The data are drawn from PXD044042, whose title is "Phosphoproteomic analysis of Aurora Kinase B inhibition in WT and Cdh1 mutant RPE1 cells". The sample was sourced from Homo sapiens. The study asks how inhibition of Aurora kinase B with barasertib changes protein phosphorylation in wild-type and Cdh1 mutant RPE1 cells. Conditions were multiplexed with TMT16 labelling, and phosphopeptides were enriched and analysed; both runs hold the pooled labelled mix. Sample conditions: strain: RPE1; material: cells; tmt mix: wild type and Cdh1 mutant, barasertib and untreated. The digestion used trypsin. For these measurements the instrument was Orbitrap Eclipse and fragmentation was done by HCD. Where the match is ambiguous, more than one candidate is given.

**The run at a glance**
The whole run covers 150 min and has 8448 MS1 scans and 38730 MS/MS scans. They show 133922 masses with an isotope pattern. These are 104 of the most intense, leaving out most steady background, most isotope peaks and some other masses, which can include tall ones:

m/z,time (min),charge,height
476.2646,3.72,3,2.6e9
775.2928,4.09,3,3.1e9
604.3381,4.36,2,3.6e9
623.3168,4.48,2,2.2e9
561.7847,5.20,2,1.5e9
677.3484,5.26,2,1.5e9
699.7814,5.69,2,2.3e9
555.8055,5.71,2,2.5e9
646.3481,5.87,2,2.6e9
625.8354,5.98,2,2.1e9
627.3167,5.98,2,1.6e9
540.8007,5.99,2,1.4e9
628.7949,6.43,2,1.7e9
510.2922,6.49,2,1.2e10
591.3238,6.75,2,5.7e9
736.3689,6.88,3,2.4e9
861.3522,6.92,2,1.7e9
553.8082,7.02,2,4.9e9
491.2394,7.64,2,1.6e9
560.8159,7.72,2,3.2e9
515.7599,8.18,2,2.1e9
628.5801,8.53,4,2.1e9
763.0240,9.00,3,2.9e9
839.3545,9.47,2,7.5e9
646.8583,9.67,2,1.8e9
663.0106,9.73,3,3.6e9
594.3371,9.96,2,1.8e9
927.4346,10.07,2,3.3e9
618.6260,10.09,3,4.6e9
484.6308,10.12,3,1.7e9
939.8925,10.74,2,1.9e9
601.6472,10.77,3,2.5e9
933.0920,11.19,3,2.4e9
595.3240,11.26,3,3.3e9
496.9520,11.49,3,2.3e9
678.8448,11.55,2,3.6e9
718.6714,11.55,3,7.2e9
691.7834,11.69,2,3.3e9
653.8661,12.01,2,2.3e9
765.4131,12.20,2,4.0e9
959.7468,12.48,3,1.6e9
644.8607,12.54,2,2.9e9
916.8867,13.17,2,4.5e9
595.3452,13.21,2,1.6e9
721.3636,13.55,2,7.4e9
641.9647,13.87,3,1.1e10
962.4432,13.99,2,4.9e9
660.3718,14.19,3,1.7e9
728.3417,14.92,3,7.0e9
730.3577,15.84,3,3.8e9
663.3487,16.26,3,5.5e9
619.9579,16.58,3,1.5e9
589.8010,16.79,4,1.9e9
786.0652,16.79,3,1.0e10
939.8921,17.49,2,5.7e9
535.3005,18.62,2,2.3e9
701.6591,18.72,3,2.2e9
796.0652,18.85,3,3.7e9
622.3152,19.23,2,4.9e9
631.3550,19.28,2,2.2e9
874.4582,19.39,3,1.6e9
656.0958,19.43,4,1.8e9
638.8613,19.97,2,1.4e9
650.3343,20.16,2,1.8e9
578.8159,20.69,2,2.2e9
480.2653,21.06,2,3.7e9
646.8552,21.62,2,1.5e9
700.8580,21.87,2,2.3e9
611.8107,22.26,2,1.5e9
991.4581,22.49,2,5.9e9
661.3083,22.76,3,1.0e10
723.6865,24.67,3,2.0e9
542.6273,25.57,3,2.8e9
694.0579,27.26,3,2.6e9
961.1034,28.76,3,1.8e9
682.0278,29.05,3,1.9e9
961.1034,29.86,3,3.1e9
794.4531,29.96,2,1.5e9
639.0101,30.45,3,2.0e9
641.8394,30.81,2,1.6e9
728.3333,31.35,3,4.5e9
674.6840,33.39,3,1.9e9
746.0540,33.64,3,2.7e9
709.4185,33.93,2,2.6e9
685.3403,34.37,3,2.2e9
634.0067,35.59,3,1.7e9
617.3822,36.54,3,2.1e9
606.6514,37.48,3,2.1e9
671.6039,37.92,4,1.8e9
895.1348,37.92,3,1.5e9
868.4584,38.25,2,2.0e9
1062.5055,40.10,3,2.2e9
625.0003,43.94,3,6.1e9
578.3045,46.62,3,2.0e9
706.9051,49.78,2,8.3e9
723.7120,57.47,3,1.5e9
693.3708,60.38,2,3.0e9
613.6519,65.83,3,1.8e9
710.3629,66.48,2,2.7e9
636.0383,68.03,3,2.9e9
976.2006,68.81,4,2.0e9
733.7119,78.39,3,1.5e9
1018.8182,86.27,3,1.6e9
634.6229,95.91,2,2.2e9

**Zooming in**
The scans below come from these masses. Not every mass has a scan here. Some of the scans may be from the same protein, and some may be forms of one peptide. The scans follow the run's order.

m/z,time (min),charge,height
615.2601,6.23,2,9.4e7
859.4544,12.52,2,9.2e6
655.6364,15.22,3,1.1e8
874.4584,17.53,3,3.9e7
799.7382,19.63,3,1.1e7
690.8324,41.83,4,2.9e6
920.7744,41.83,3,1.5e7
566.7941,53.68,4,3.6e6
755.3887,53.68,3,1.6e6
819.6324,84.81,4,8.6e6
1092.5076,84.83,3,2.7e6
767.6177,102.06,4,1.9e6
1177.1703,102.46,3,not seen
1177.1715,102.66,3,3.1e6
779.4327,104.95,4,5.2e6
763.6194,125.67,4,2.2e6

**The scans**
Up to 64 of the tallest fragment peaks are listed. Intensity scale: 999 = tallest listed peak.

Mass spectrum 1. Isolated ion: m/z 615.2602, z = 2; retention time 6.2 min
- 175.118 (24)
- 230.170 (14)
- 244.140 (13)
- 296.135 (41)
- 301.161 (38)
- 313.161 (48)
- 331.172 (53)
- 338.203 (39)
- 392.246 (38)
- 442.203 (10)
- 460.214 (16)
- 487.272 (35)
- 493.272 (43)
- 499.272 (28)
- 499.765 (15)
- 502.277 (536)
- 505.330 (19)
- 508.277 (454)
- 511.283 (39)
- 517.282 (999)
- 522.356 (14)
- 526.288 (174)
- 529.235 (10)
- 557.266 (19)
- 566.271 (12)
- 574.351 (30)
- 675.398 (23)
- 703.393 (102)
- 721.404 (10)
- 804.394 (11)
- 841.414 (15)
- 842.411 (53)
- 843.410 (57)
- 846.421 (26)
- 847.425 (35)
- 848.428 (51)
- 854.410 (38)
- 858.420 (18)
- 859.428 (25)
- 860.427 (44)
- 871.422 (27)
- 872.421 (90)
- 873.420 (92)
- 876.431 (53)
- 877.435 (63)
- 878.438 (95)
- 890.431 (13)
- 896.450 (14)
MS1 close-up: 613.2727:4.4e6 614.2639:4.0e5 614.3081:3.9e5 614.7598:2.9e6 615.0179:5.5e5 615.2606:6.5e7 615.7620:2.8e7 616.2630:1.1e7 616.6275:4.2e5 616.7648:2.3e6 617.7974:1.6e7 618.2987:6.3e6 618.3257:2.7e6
Ranking:
* (+304.21)-SIS(+79.97)ESS(+79.97)R | 75%
* (+304.21)-SIS(+79.97)ES(+79.97)SR | 15%
Same sequence; the site is what is uncertain.
Identified fragments (first sequence):
703.393: b4-H3PO4
331.172: y3-H3PO4
392.246: b1
574.351: b3-H3PO4
175.118: y1
505.330: b2
460.214: y4-H3PO4
244.140: y2-H3PO4
566.271: precursor-H3PO4^2

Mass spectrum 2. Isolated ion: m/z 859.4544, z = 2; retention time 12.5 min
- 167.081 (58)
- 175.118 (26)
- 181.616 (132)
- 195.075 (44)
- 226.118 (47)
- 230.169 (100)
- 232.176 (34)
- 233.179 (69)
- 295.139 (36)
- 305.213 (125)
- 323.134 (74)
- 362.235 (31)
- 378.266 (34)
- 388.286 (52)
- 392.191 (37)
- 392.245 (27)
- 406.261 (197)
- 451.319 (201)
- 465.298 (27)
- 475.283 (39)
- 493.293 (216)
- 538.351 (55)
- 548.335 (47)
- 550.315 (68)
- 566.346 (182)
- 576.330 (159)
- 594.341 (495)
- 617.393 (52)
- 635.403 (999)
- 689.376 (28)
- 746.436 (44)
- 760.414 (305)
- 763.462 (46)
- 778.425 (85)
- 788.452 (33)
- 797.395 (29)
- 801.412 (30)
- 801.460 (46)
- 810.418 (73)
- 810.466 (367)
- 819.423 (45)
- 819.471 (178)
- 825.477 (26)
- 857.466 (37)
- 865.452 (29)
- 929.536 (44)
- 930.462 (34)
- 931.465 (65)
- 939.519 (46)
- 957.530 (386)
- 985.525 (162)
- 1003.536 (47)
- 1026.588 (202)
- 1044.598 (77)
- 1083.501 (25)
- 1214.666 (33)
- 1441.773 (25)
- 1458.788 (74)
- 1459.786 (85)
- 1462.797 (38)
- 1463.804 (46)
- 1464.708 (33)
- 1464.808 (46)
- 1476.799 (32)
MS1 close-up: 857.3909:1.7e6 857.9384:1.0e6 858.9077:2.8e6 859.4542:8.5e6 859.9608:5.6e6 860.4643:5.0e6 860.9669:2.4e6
Ranking:
* (+304.21)-TSTPS(+79.97)PQPSK(+304.21) | 98%
Identified fragments:
635.403: y3
594.341: b3
810.466: precursor-H3PO4^2
760.414: b5-H3PO4
493.293: b2
1026.588: y7-H3PO4
451.319: y1
406.261: b1
566.346: a3
985.525: b7-H3PO4
576.330: b3-H2O
305.213: cleaved tag
538.351: y2
617.393: y3-H2O
226.118: PQ internal
763.462: y4
929.536: y6-H3PO4
746.436: y4-NH3
475.283: b2-H2O
857.466: b6-H3PO4
378.266: a1
1214.666: y9-H3PO4
465.298: a2
1083.501: b7

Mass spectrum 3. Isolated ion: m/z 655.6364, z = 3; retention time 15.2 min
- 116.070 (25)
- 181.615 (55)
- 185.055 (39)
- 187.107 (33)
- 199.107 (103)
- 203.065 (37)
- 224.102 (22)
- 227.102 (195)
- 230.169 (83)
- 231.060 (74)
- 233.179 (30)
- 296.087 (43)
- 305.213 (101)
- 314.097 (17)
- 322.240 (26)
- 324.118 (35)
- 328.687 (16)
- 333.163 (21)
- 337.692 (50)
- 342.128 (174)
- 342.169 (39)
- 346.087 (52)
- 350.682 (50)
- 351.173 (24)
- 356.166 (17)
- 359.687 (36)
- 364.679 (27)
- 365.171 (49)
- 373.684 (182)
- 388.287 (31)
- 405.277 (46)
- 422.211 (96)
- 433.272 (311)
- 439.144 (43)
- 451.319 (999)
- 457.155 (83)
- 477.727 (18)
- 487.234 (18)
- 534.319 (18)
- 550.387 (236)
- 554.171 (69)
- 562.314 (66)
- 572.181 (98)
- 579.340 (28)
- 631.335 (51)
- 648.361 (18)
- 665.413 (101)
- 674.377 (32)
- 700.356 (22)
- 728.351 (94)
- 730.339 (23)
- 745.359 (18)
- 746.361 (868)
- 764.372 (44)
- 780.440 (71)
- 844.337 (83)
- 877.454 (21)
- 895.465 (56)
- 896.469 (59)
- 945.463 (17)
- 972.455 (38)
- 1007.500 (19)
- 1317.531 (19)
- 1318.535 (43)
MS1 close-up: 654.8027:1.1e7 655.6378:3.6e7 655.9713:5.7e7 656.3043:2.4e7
Ranking:
* (+304.21)-QES(+79.97)DPEDDDVK(+304.21) | 99%
Identified fragments:
451.319: y1
746.361: b4-H3PO4
433.272: b1
550.387: y2
227.102: PE internal
342.128: DPE internal
199.107: PE-CO internal
665.413: y3
305.213: cleaved tag
572.181: PEDDD internal
457.155: DPED internal
844.337: b4
231.060: DD internal
780.440: y4
562.314: b2
896.469: y5 isotope
895.465: y5
346.087: DDD internal
631.335: b3-H3PO4
405.277: a1
972.455: b6-H3PO4
203.065: DD-CO internal
324.118: DPE-H2O internal
877.454: y5-H2O
1317.531: b9-H3PO4
534.319: a2

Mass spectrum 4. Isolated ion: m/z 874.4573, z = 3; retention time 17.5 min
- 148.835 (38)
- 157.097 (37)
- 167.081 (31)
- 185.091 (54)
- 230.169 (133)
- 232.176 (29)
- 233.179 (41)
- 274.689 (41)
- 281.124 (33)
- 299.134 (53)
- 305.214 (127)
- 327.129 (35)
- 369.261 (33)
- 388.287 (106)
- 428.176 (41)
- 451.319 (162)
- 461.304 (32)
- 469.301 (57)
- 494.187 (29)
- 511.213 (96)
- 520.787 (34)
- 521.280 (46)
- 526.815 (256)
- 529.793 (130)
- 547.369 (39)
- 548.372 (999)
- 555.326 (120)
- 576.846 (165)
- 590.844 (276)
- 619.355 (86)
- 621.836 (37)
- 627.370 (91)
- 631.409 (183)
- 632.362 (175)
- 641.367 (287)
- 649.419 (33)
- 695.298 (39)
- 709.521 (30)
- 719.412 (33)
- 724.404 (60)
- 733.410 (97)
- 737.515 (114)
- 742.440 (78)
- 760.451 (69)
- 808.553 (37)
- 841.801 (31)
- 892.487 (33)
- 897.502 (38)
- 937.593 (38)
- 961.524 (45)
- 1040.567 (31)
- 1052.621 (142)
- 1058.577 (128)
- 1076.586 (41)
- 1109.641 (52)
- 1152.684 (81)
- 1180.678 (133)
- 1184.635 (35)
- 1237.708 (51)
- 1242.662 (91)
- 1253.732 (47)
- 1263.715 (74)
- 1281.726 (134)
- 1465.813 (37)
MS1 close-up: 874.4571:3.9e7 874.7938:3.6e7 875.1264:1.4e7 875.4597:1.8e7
Ranking: not identified

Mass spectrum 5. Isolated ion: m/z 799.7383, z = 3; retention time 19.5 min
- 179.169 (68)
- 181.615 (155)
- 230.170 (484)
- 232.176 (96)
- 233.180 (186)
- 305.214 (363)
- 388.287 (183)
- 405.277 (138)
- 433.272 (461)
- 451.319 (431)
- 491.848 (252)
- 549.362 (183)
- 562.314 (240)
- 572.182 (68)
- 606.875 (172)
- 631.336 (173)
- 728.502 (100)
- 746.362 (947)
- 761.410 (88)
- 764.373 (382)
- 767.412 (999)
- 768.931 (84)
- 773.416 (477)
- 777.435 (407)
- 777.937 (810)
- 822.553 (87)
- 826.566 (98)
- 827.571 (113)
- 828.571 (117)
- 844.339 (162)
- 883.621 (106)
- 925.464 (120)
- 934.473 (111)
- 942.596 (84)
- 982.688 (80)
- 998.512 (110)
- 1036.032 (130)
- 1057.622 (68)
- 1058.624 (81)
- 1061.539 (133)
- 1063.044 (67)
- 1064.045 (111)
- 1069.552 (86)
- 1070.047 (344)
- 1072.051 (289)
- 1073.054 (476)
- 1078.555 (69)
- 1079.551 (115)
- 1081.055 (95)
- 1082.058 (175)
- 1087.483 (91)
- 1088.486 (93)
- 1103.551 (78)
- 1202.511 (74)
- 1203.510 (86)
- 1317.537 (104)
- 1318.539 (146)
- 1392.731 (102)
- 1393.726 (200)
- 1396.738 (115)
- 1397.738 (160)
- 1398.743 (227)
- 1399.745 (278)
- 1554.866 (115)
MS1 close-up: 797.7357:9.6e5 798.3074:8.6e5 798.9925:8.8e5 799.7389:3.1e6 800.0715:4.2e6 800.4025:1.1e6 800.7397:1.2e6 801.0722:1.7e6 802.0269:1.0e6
Against scan 3, this peptide measures about 432.31 Da heavier. Shared peaks include scan 3's b1, b2, b4 and y1. Moved by the same mass: scan 3's y2 to 982.688 (y3 here).
Ranking:
* (+304.21)-QES(+79.97)DPEDDDVK(+304.21)K(+304.21) | 99%
Identified fragments:
746.362: b4-H3PO4
433.272: b1
451.319: y1
777.435: y8^2
305.214: cleaved tag
491.848: y3^2
562.314: b2
549.362: y4^2
631.336: b3-H3PO4
606.875: y5^2
844.339: b4
1318.539: b9-H3PO4 isotope
405.277: a1
883.621: y2
1317.537: b9-H3PO4
1088.486: b7-H3PO4 isotope
1087.483: b7-H3PO4
1203.510: b8-H3PO4 isotope
982.688: y3
1202.511: b8-H3PO4
572.182: PEDDD internal

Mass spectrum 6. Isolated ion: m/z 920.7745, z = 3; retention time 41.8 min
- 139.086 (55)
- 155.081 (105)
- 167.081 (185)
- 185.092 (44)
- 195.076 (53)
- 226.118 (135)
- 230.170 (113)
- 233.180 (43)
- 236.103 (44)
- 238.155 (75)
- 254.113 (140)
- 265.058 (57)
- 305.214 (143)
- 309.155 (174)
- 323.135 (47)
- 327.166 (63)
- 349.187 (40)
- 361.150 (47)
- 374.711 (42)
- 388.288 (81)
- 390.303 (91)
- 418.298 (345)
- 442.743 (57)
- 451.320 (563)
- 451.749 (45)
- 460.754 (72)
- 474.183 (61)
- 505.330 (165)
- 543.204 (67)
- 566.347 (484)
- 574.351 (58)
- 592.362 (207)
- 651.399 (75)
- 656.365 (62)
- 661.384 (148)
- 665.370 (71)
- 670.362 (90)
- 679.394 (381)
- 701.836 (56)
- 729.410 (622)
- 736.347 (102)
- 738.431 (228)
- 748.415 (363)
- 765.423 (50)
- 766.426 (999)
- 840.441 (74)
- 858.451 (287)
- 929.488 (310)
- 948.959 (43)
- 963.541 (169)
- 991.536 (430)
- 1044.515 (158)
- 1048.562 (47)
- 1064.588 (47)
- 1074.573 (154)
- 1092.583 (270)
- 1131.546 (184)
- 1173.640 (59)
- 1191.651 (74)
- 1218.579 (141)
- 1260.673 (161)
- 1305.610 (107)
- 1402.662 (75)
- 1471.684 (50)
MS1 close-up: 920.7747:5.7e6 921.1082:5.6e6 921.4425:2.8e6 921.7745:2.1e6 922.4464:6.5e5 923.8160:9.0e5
Ranking:
* (+304.21)-LSSSSPGATVS(+79.97)PSSSDAEYDK(+304.21) | 99%
Identified fragments:
766.426: b5
729.410: y3
451.320: y1
566.347: y2
991.536: b8
679.394: b4
748.415: b5-H2O
418.298: b1
929.488: y5
858.451: y4
1092.583: b9
738.431: a5
592.362: b3
167.081: SP-H2O internal
1131.546: y7
963.541: a8
505.330: b2
1260.673: b11-H3PO4
1044.515: y6
1074.573: b9-H2O
661.384: b4-H2O
305.214: cleaved tag
1218.579: y8
226.118: PGA internal
1305.610: y9
155.081: PG internal
736.347: y11-H3PO4^2
390.303: a1
1402.662: y10
651.399: a4
840.441: y4-H2O
1191.651: b10
327.166: PGAT internal
474.183: PSSSD internal
1173.640: b10-H2O
574.351: b3-H2O
265.058: S(+79.97)P internal
701.836: y10^2
1471.684: y11-H3PO4
1064.588: a9
185.092: SP internal
948.959: y16-H3PO4^2

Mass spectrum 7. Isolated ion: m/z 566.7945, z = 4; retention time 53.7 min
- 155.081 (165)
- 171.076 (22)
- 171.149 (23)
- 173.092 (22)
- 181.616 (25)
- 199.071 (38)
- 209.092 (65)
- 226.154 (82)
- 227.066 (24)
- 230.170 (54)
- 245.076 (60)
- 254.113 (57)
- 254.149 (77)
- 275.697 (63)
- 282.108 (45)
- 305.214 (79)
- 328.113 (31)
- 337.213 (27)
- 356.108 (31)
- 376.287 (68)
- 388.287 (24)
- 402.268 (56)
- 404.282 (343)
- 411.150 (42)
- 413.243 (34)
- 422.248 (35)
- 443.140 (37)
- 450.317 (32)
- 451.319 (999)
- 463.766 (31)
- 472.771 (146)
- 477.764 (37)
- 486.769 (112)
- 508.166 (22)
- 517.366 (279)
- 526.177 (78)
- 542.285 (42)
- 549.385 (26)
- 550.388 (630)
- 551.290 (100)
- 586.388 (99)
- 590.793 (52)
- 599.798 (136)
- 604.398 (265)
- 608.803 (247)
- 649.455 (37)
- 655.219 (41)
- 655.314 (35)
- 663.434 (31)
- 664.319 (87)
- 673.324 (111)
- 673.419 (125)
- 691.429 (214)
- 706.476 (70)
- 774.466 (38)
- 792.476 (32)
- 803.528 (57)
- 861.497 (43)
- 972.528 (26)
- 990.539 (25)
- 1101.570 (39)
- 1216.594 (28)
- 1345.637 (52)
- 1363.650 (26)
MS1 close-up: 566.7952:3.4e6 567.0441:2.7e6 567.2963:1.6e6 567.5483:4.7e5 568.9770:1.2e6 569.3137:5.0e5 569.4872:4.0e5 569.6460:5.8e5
Ranking:
* (+304.21)-VLSSTS(+79.97)EEDEPGVVK(+304.21) | 95%
Identified fragments:
451.319: y1
550.388: y2
404.282: b1
517.366: b2
604.398: b3
691.429: b4
155.081: PG internal
673.419: b4-H2O
586.388: b3-H2O
305.214: cleaved tag
254.149: PGV internal
706.476: y4
376.287: a1
275.697: y2^2
245.076: ED internal
803.528: y5
402.268: y5^2
861.497: b6-H3PO4
774.466: b5-H2O
649.455: y3
792.476: b5
663.434: a4
1363.650: b10-H3PO4
990.539: b7-H3PO4
227.066: ED-H2O internal

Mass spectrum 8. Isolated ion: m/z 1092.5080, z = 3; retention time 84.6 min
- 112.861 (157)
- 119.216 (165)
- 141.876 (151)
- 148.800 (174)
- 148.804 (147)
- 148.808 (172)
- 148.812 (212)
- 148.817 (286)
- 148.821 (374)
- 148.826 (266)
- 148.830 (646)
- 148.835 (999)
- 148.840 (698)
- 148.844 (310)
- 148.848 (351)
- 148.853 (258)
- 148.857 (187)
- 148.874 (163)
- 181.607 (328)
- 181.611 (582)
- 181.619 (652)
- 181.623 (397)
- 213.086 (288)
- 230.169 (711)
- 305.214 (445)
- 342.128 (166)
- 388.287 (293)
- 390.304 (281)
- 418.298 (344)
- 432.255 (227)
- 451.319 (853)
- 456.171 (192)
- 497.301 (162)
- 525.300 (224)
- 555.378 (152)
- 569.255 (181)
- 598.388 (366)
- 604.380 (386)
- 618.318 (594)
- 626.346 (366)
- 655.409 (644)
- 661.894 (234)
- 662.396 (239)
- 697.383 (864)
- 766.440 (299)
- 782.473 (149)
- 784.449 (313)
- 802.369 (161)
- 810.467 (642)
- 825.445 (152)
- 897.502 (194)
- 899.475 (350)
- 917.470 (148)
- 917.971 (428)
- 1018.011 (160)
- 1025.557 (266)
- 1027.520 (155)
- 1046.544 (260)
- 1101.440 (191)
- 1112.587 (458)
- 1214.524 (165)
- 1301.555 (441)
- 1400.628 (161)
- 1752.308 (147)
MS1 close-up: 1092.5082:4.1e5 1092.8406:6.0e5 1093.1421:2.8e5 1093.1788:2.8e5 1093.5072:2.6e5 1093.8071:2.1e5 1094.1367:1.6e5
Ranking:
* (+304.21)-LK(+304.21)LEDDS(+79.97)EES(+79.97)DAEFDEGFK(+304.21) | 99%
Identified fragments:
451.319: y1
655.409: y3
305.214: cleaved tag
604.380: b5^2
598.388: y2
899.475: y5
418.298: b1
784.449: y4
766.440: y4-H2O
390.304: a1
1046.544: y6
662.396: b6^2 isotope
661.894: b6^2
825.445: b9-H3PO4^2

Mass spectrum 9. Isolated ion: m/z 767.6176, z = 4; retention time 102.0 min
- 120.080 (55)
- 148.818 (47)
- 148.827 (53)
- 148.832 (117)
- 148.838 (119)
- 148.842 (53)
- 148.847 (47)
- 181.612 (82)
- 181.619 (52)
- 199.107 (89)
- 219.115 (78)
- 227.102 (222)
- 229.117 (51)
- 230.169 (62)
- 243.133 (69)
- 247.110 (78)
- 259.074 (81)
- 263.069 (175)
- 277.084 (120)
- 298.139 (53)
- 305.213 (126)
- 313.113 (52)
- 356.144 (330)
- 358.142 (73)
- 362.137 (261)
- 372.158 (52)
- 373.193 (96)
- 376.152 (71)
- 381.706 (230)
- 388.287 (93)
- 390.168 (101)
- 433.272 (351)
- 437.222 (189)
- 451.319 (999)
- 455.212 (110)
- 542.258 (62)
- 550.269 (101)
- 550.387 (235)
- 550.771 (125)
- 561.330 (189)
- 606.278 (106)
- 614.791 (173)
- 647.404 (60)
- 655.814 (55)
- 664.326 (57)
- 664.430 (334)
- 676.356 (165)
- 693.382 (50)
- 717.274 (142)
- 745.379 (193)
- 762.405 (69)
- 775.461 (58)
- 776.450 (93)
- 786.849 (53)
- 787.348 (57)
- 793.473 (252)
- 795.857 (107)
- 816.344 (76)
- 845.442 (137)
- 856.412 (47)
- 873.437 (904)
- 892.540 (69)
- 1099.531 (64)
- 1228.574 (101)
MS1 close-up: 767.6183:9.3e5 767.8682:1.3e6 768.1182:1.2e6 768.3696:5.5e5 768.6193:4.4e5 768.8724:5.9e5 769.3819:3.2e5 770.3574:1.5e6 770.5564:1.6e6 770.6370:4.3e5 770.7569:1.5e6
Ranking:
* (+304.21)-QQDS(+79.97)QPEEVM(+15.99)DVLEM(+15.99)VENVK(+304.21) | 99%
Identified fragments:
451.319: y1
873.437: b5-H3PO4
433.272: b1
664.430: y3
356.144: PEE internal
362.137: VM(+15.99)D internal
793.473: y4
550.387: y2
227.102: PE internal
745.379: b4-H3PO4
561.330: b2
263.069: M(+15.99)D internal
676.356: b3
717.274: PEEVM(+15.99)D internal
305.213: cleaved tag
277.084: EM(+15.99) internal
455.212: PEEV internal
1228.574: b8-H3PO4
390.168: LEM(+15.99) internal
776.450: y4-NH3
199.107: PE-CO internal
259.074: EM(+15.99)-H2O internal
219.115: VM(+15.99)-CO internal
247.110: VM(+15.99) internal
358.142: EVM(+15.99)-H2O internal
376.152: EVM(+15.99) internal
243.133: LE internal
892.540: y5
1099.531: b7-H3PO4
647.404: y3-NH3
775.461: y4-H2O
372.158: LEM(+15.99)-H2O internal
229.117: EV internal

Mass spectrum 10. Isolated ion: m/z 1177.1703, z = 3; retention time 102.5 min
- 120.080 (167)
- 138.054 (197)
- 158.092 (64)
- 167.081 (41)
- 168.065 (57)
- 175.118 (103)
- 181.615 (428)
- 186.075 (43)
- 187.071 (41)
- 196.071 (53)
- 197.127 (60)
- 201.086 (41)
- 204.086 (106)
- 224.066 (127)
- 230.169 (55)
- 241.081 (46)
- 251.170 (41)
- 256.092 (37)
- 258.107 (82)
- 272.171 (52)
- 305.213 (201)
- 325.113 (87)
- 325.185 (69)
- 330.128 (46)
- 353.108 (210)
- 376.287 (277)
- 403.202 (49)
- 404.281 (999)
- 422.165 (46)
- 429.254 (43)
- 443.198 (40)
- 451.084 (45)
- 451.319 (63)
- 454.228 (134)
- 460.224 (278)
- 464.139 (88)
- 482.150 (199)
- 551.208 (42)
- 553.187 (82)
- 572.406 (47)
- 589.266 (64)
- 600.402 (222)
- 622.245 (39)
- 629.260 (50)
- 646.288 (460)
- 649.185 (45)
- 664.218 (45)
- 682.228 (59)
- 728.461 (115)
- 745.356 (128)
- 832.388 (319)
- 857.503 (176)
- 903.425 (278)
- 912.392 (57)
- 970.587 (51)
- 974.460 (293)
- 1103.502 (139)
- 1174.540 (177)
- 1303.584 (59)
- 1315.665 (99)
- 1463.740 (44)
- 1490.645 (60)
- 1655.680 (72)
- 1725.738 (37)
Ranking:
* (+304.21)-VPVQEIDDDFFPS(+79.97)S(+79.97)GEEAEAASVGEGGGGGR | 99%
Identified fragments:
404.281: b1
646.288: y8
832.388: y10
974.460: y12
460.224: y6
903.425: y11
376.287: a1
600.402: b3
305.213: cleaved tag
1174.540: y14
857.503: b5
120.080: imm. F
1103.502: y13
454.228: PVQE internal
745.356: y9
728.461: b4
175.118: y1
1315.665: b9
258.107: QE internal
325.185: PVQ internal
589.266: y7
158.092: y1-NH3
197.127: PV internal
1303.584: y15
970.587: b6
629.260: y8-NH3
403.202: y5
572.406: a3
330.128: EEA internal
201.086: EA internal
187.071: GE internal
443.198: y6-NH3

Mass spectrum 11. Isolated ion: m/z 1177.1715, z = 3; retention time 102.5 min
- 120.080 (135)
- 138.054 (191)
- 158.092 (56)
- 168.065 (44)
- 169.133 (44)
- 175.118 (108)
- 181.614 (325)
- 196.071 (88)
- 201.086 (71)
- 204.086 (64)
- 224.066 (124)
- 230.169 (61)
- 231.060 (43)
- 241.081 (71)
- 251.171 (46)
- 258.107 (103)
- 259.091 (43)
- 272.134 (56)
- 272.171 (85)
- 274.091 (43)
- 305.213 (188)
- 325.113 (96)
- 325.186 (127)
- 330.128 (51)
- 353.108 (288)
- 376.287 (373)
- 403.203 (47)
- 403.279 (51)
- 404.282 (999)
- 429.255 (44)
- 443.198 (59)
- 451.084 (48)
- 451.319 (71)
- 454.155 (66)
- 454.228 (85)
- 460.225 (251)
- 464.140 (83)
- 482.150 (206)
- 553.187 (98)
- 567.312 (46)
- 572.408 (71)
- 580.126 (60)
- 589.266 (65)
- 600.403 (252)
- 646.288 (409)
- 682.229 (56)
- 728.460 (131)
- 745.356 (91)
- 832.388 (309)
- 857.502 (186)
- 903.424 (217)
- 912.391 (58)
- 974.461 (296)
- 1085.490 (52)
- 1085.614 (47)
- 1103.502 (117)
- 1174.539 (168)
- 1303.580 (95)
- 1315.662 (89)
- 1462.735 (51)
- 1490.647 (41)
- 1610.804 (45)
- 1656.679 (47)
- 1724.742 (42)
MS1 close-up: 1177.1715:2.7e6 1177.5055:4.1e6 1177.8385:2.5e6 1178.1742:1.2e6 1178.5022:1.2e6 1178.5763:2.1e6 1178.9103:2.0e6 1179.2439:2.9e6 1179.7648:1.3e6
Same precursor as scan 10 and at about the same time. Recurring here: that scan's y8, y9, y10, y11, y12, y13, y14 and y15.
Ranking:
* (+304.21)-VPVQEIDDDFFPS(+79.97)S(+79.97)GEEAEAASVGEGGGGGR | 99%
Identified fragments:
404.282: b1
646.288: y8
376.287: a1
832.388: y10
974.461: y12
600.403: b3
460.225: y6
903.424: y11
305.213: cleaved tag
857.502: b5
1174.539: y14
120.080: imm. F
728.460: b4
325.186: PVQ internal
1103.502: y13
175.118: y1
258.107: QE internal
1303.580: y15
745.356: y9
1315.662: b9
454.228: PVQE internal
572.408: a3
201.086: EA internal
241.081: EE-H2O internal
589.266: y7
443.198: y6-NH3
272.134: y3-NH3
158.092: y1-NH3
1085.490: y13-H2O
1462.735: b10
330.128: EEA internal
1085.614: b7
403.203: y5
567.312: PVQEI internal
259.091: EE internal
231.060: DD internal

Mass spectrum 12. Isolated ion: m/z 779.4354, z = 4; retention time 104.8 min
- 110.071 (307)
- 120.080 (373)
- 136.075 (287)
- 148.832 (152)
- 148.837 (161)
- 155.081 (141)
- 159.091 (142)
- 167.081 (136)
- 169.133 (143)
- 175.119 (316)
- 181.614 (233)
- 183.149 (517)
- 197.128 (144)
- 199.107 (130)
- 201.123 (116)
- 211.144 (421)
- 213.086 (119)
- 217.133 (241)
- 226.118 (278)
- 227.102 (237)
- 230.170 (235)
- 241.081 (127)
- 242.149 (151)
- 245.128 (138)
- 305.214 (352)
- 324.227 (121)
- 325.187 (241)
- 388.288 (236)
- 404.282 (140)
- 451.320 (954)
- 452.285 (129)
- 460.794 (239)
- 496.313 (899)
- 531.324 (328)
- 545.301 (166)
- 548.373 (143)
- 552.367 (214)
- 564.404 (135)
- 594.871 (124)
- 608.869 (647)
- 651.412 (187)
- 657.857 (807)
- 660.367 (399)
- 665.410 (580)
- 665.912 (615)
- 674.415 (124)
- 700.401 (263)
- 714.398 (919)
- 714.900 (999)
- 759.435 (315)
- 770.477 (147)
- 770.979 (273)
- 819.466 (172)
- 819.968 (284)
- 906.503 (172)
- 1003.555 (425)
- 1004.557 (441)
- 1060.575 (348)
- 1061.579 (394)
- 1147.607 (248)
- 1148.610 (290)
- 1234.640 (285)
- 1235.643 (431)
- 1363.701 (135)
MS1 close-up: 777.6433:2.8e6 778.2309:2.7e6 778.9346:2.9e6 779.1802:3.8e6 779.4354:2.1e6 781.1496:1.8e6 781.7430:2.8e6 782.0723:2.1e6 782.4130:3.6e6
Ranking:
* (+304.21)-K(+304.21)NS(+79.97)APQLPLLQSSGPFVEGSIVR with an M+2 precursor | 98%
Identified fragments:
714.900: b7^2 isotope
714.398: b7^2
496.313: b4-H3PO4^2
657.857: b6^2
608.869: b6-H3PO4^2
665.912: b7-H3PO4^2 isotope
665.410: b7-H3PO4^2
183.149: LP-CO internal
1004.557: y9 isotope
1235.643: y12 isotope
1003.555: y9
211.144: LP internal
660.367: y6
1061.579: y10 isotope
120.080: imm. F
305.214: cleaved tag
1060.575: y10
531.324: y5
175.119: y1
759.435: y7
1148.610: y11 isotope
1234.640: y12
819.968: b9^2 isotope
226.118: PQ internal
770.979: b9-H3PO4^2 isotope
1147.607: y11
217.133: PF-CO internal
460.794: b3-H3PO4^2
906.503: y8
819.466: b9^2
545.301: b4^2
242.149: QL internal
770.477: b9-H3PO4^2
155.081: GP internal
245.128: PF internal
452.285: QLPL internal
324.227: LPL internal
201.123: SI internal

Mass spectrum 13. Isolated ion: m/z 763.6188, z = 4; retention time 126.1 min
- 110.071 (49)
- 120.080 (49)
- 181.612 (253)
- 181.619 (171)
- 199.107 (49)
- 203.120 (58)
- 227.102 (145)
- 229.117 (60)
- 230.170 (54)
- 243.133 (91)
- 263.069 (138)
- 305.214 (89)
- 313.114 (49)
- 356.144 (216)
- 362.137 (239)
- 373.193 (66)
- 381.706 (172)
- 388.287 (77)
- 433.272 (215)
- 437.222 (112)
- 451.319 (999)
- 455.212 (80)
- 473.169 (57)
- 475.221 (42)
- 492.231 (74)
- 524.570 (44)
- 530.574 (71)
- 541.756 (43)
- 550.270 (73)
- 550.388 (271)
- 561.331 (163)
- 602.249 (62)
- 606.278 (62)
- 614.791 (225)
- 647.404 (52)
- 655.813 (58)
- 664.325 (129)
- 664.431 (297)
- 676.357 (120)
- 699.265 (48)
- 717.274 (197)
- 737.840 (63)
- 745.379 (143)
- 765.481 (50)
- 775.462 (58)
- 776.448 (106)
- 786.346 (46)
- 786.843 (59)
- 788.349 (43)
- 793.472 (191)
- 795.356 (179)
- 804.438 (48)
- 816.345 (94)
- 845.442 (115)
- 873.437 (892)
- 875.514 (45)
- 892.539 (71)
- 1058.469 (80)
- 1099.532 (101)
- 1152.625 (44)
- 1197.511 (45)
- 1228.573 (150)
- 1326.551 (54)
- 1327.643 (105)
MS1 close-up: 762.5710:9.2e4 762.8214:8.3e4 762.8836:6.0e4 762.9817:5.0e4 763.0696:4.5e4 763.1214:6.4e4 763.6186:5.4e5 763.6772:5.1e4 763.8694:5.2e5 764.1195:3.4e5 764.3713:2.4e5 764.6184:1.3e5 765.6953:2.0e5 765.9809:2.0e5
Against scan 9, the neutral mass is about 16.00 Da lighter. Recurring here: scan 9's b1, b2, b3, y1, y2, y3, y4 and y5.
Ranking:
* (+304.21)-QQDS(+79.97)QPEEVM(+15.99)DVLEMVENVK(+304.21) | 99%
Identified fragments:
451.319: y1
873.437: b5-H3PO4
664.431: y3
550.388: y2
362.137: VM(+15.99)D internal
356.144: PEE internal
433.272: b1
717.274: PEEVM(+15.99)D internal
793.472: y4
561.331: b2
1228.573: b8-H3PO4
227.102: PE internal
745.379: b4-H3PO4
263.069: M(+15.99)D internal
676.357: b3
776.448: y4-NH3
1327.643: b9-H3PO4
1099.532: b7-H3PO4
243.133: LE internal
305.214: cleaved tag
455.212: PEEV internal
892.539: y5
602.249: PEEVM(+15.99) internal
229.117: EV internal
775.462: y4-H2O
1326.551: b8
647.404: y3-NH3
199.107: PE-CO internal
875.514: y5-NH3
1197.511: b7
1152.625: y7
475.221: M(+15.99)DVL internal

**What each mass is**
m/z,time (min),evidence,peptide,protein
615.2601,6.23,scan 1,(+304.21)-SIS(+79.97)ESS(+79.97)R (site uncertain),PNN (or a close relative)
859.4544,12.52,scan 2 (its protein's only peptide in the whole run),(+304.21)-TSTPS(+79.97)PQPSK(+304.21),SMC5 (rests on one peptide)
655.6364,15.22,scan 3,(+304.21)-QES(+79.97)DPEDDDVK(+304.21),PNN
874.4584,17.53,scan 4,unknown,-
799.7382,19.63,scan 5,(+304.21)-QES(+79.97)DPEDDDVK(+304.21)K(+304.21),PNN
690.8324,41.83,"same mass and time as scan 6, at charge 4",(+304.21)-LSSSSPGATVS(+79.97)PSSSDAEYDK(+304.21),NCOA7 (or a close relative)
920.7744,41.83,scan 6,(+304.21)-LSSSSPGATVS(+79.97)PSSSDAEYDK(+304.21),NCOA7 (or a close relative)
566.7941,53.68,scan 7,(+304.21)-VLSSTS(+79.97)EEDEPGVVK(+304.21),NCOA7 (or a close relative)
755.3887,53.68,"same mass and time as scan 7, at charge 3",(+304.21)-VLSSTS(+79.97)EEDEPGVVK(+304.21),NCOA7 (or a close relative)
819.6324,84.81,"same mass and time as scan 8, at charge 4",(+304.21)-LK(+304.21)LEDDS(+79.97)EES(+79.97)DAEFDEGFK(+304.21),ERCC6
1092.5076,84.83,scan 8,(+304.21)-LK(+304.21)LEDDS(+79.97)EES(+79.97)DAEFDEGFK(+304.21),ERCC6
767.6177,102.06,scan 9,(+304.21)-QQDS(+79.97)QPEEVM(+15.99)DVLEM(+15.99)VENVK(+304.21),PNN
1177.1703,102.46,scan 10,(+304.21)-VPVQEIDDDFFPS(+79.97)S(+79.97)GEEAEAASVGEGGGGGR,ERCC6
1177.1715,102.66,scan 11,(+304.21)-VPVQEIDDDFFPS(+79.97)S(+79.97)GEEAEAASVGEGGGGGR,ERCC6
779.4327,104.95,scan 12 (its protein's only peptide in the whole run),(+304.21)-K(+304.21)NS(+79.97)APQLPLLQSSGPFVEGSIVR with an M+2 precursor,SMC5 (rests on one peptide)
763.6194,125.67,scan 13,(+304.21)-QQDS(+79.97)QPEEVM(+15.99)DVLEMVENVK(+304.21),PNN

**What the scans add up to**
- Scans 1, 3, 5, 9 and 13: 4 peptides of Pinin (PNN, Q9H307). These scans cover residues 98-109, 378-397 and 690-696 of its 717 residues. 1 of the peptides could also come from a close relative.
- Scans 2 and 12: 2 peptides of Structural maintenance of chromosomes protein 5 (SMC5, Q8IY18). These scans cover residues 8-17 and 33-55 of its 1101 residues.
- Scans 6 and 7: 2 peptides of Isoform 2 of Nuclear receptor coactivator 7 (NCOA7, Q8NI08-2). These scans cover residues 169-189 and 206-220 of its 931 residues. Each could also come from a close relative.
- Scans 8, 10 and 11: 2 peptides of DNA excision repair protein ERCC-6 (ERCC6, Q03468). These scans cover residues 417-447 and 480-498 of its 1493 residues.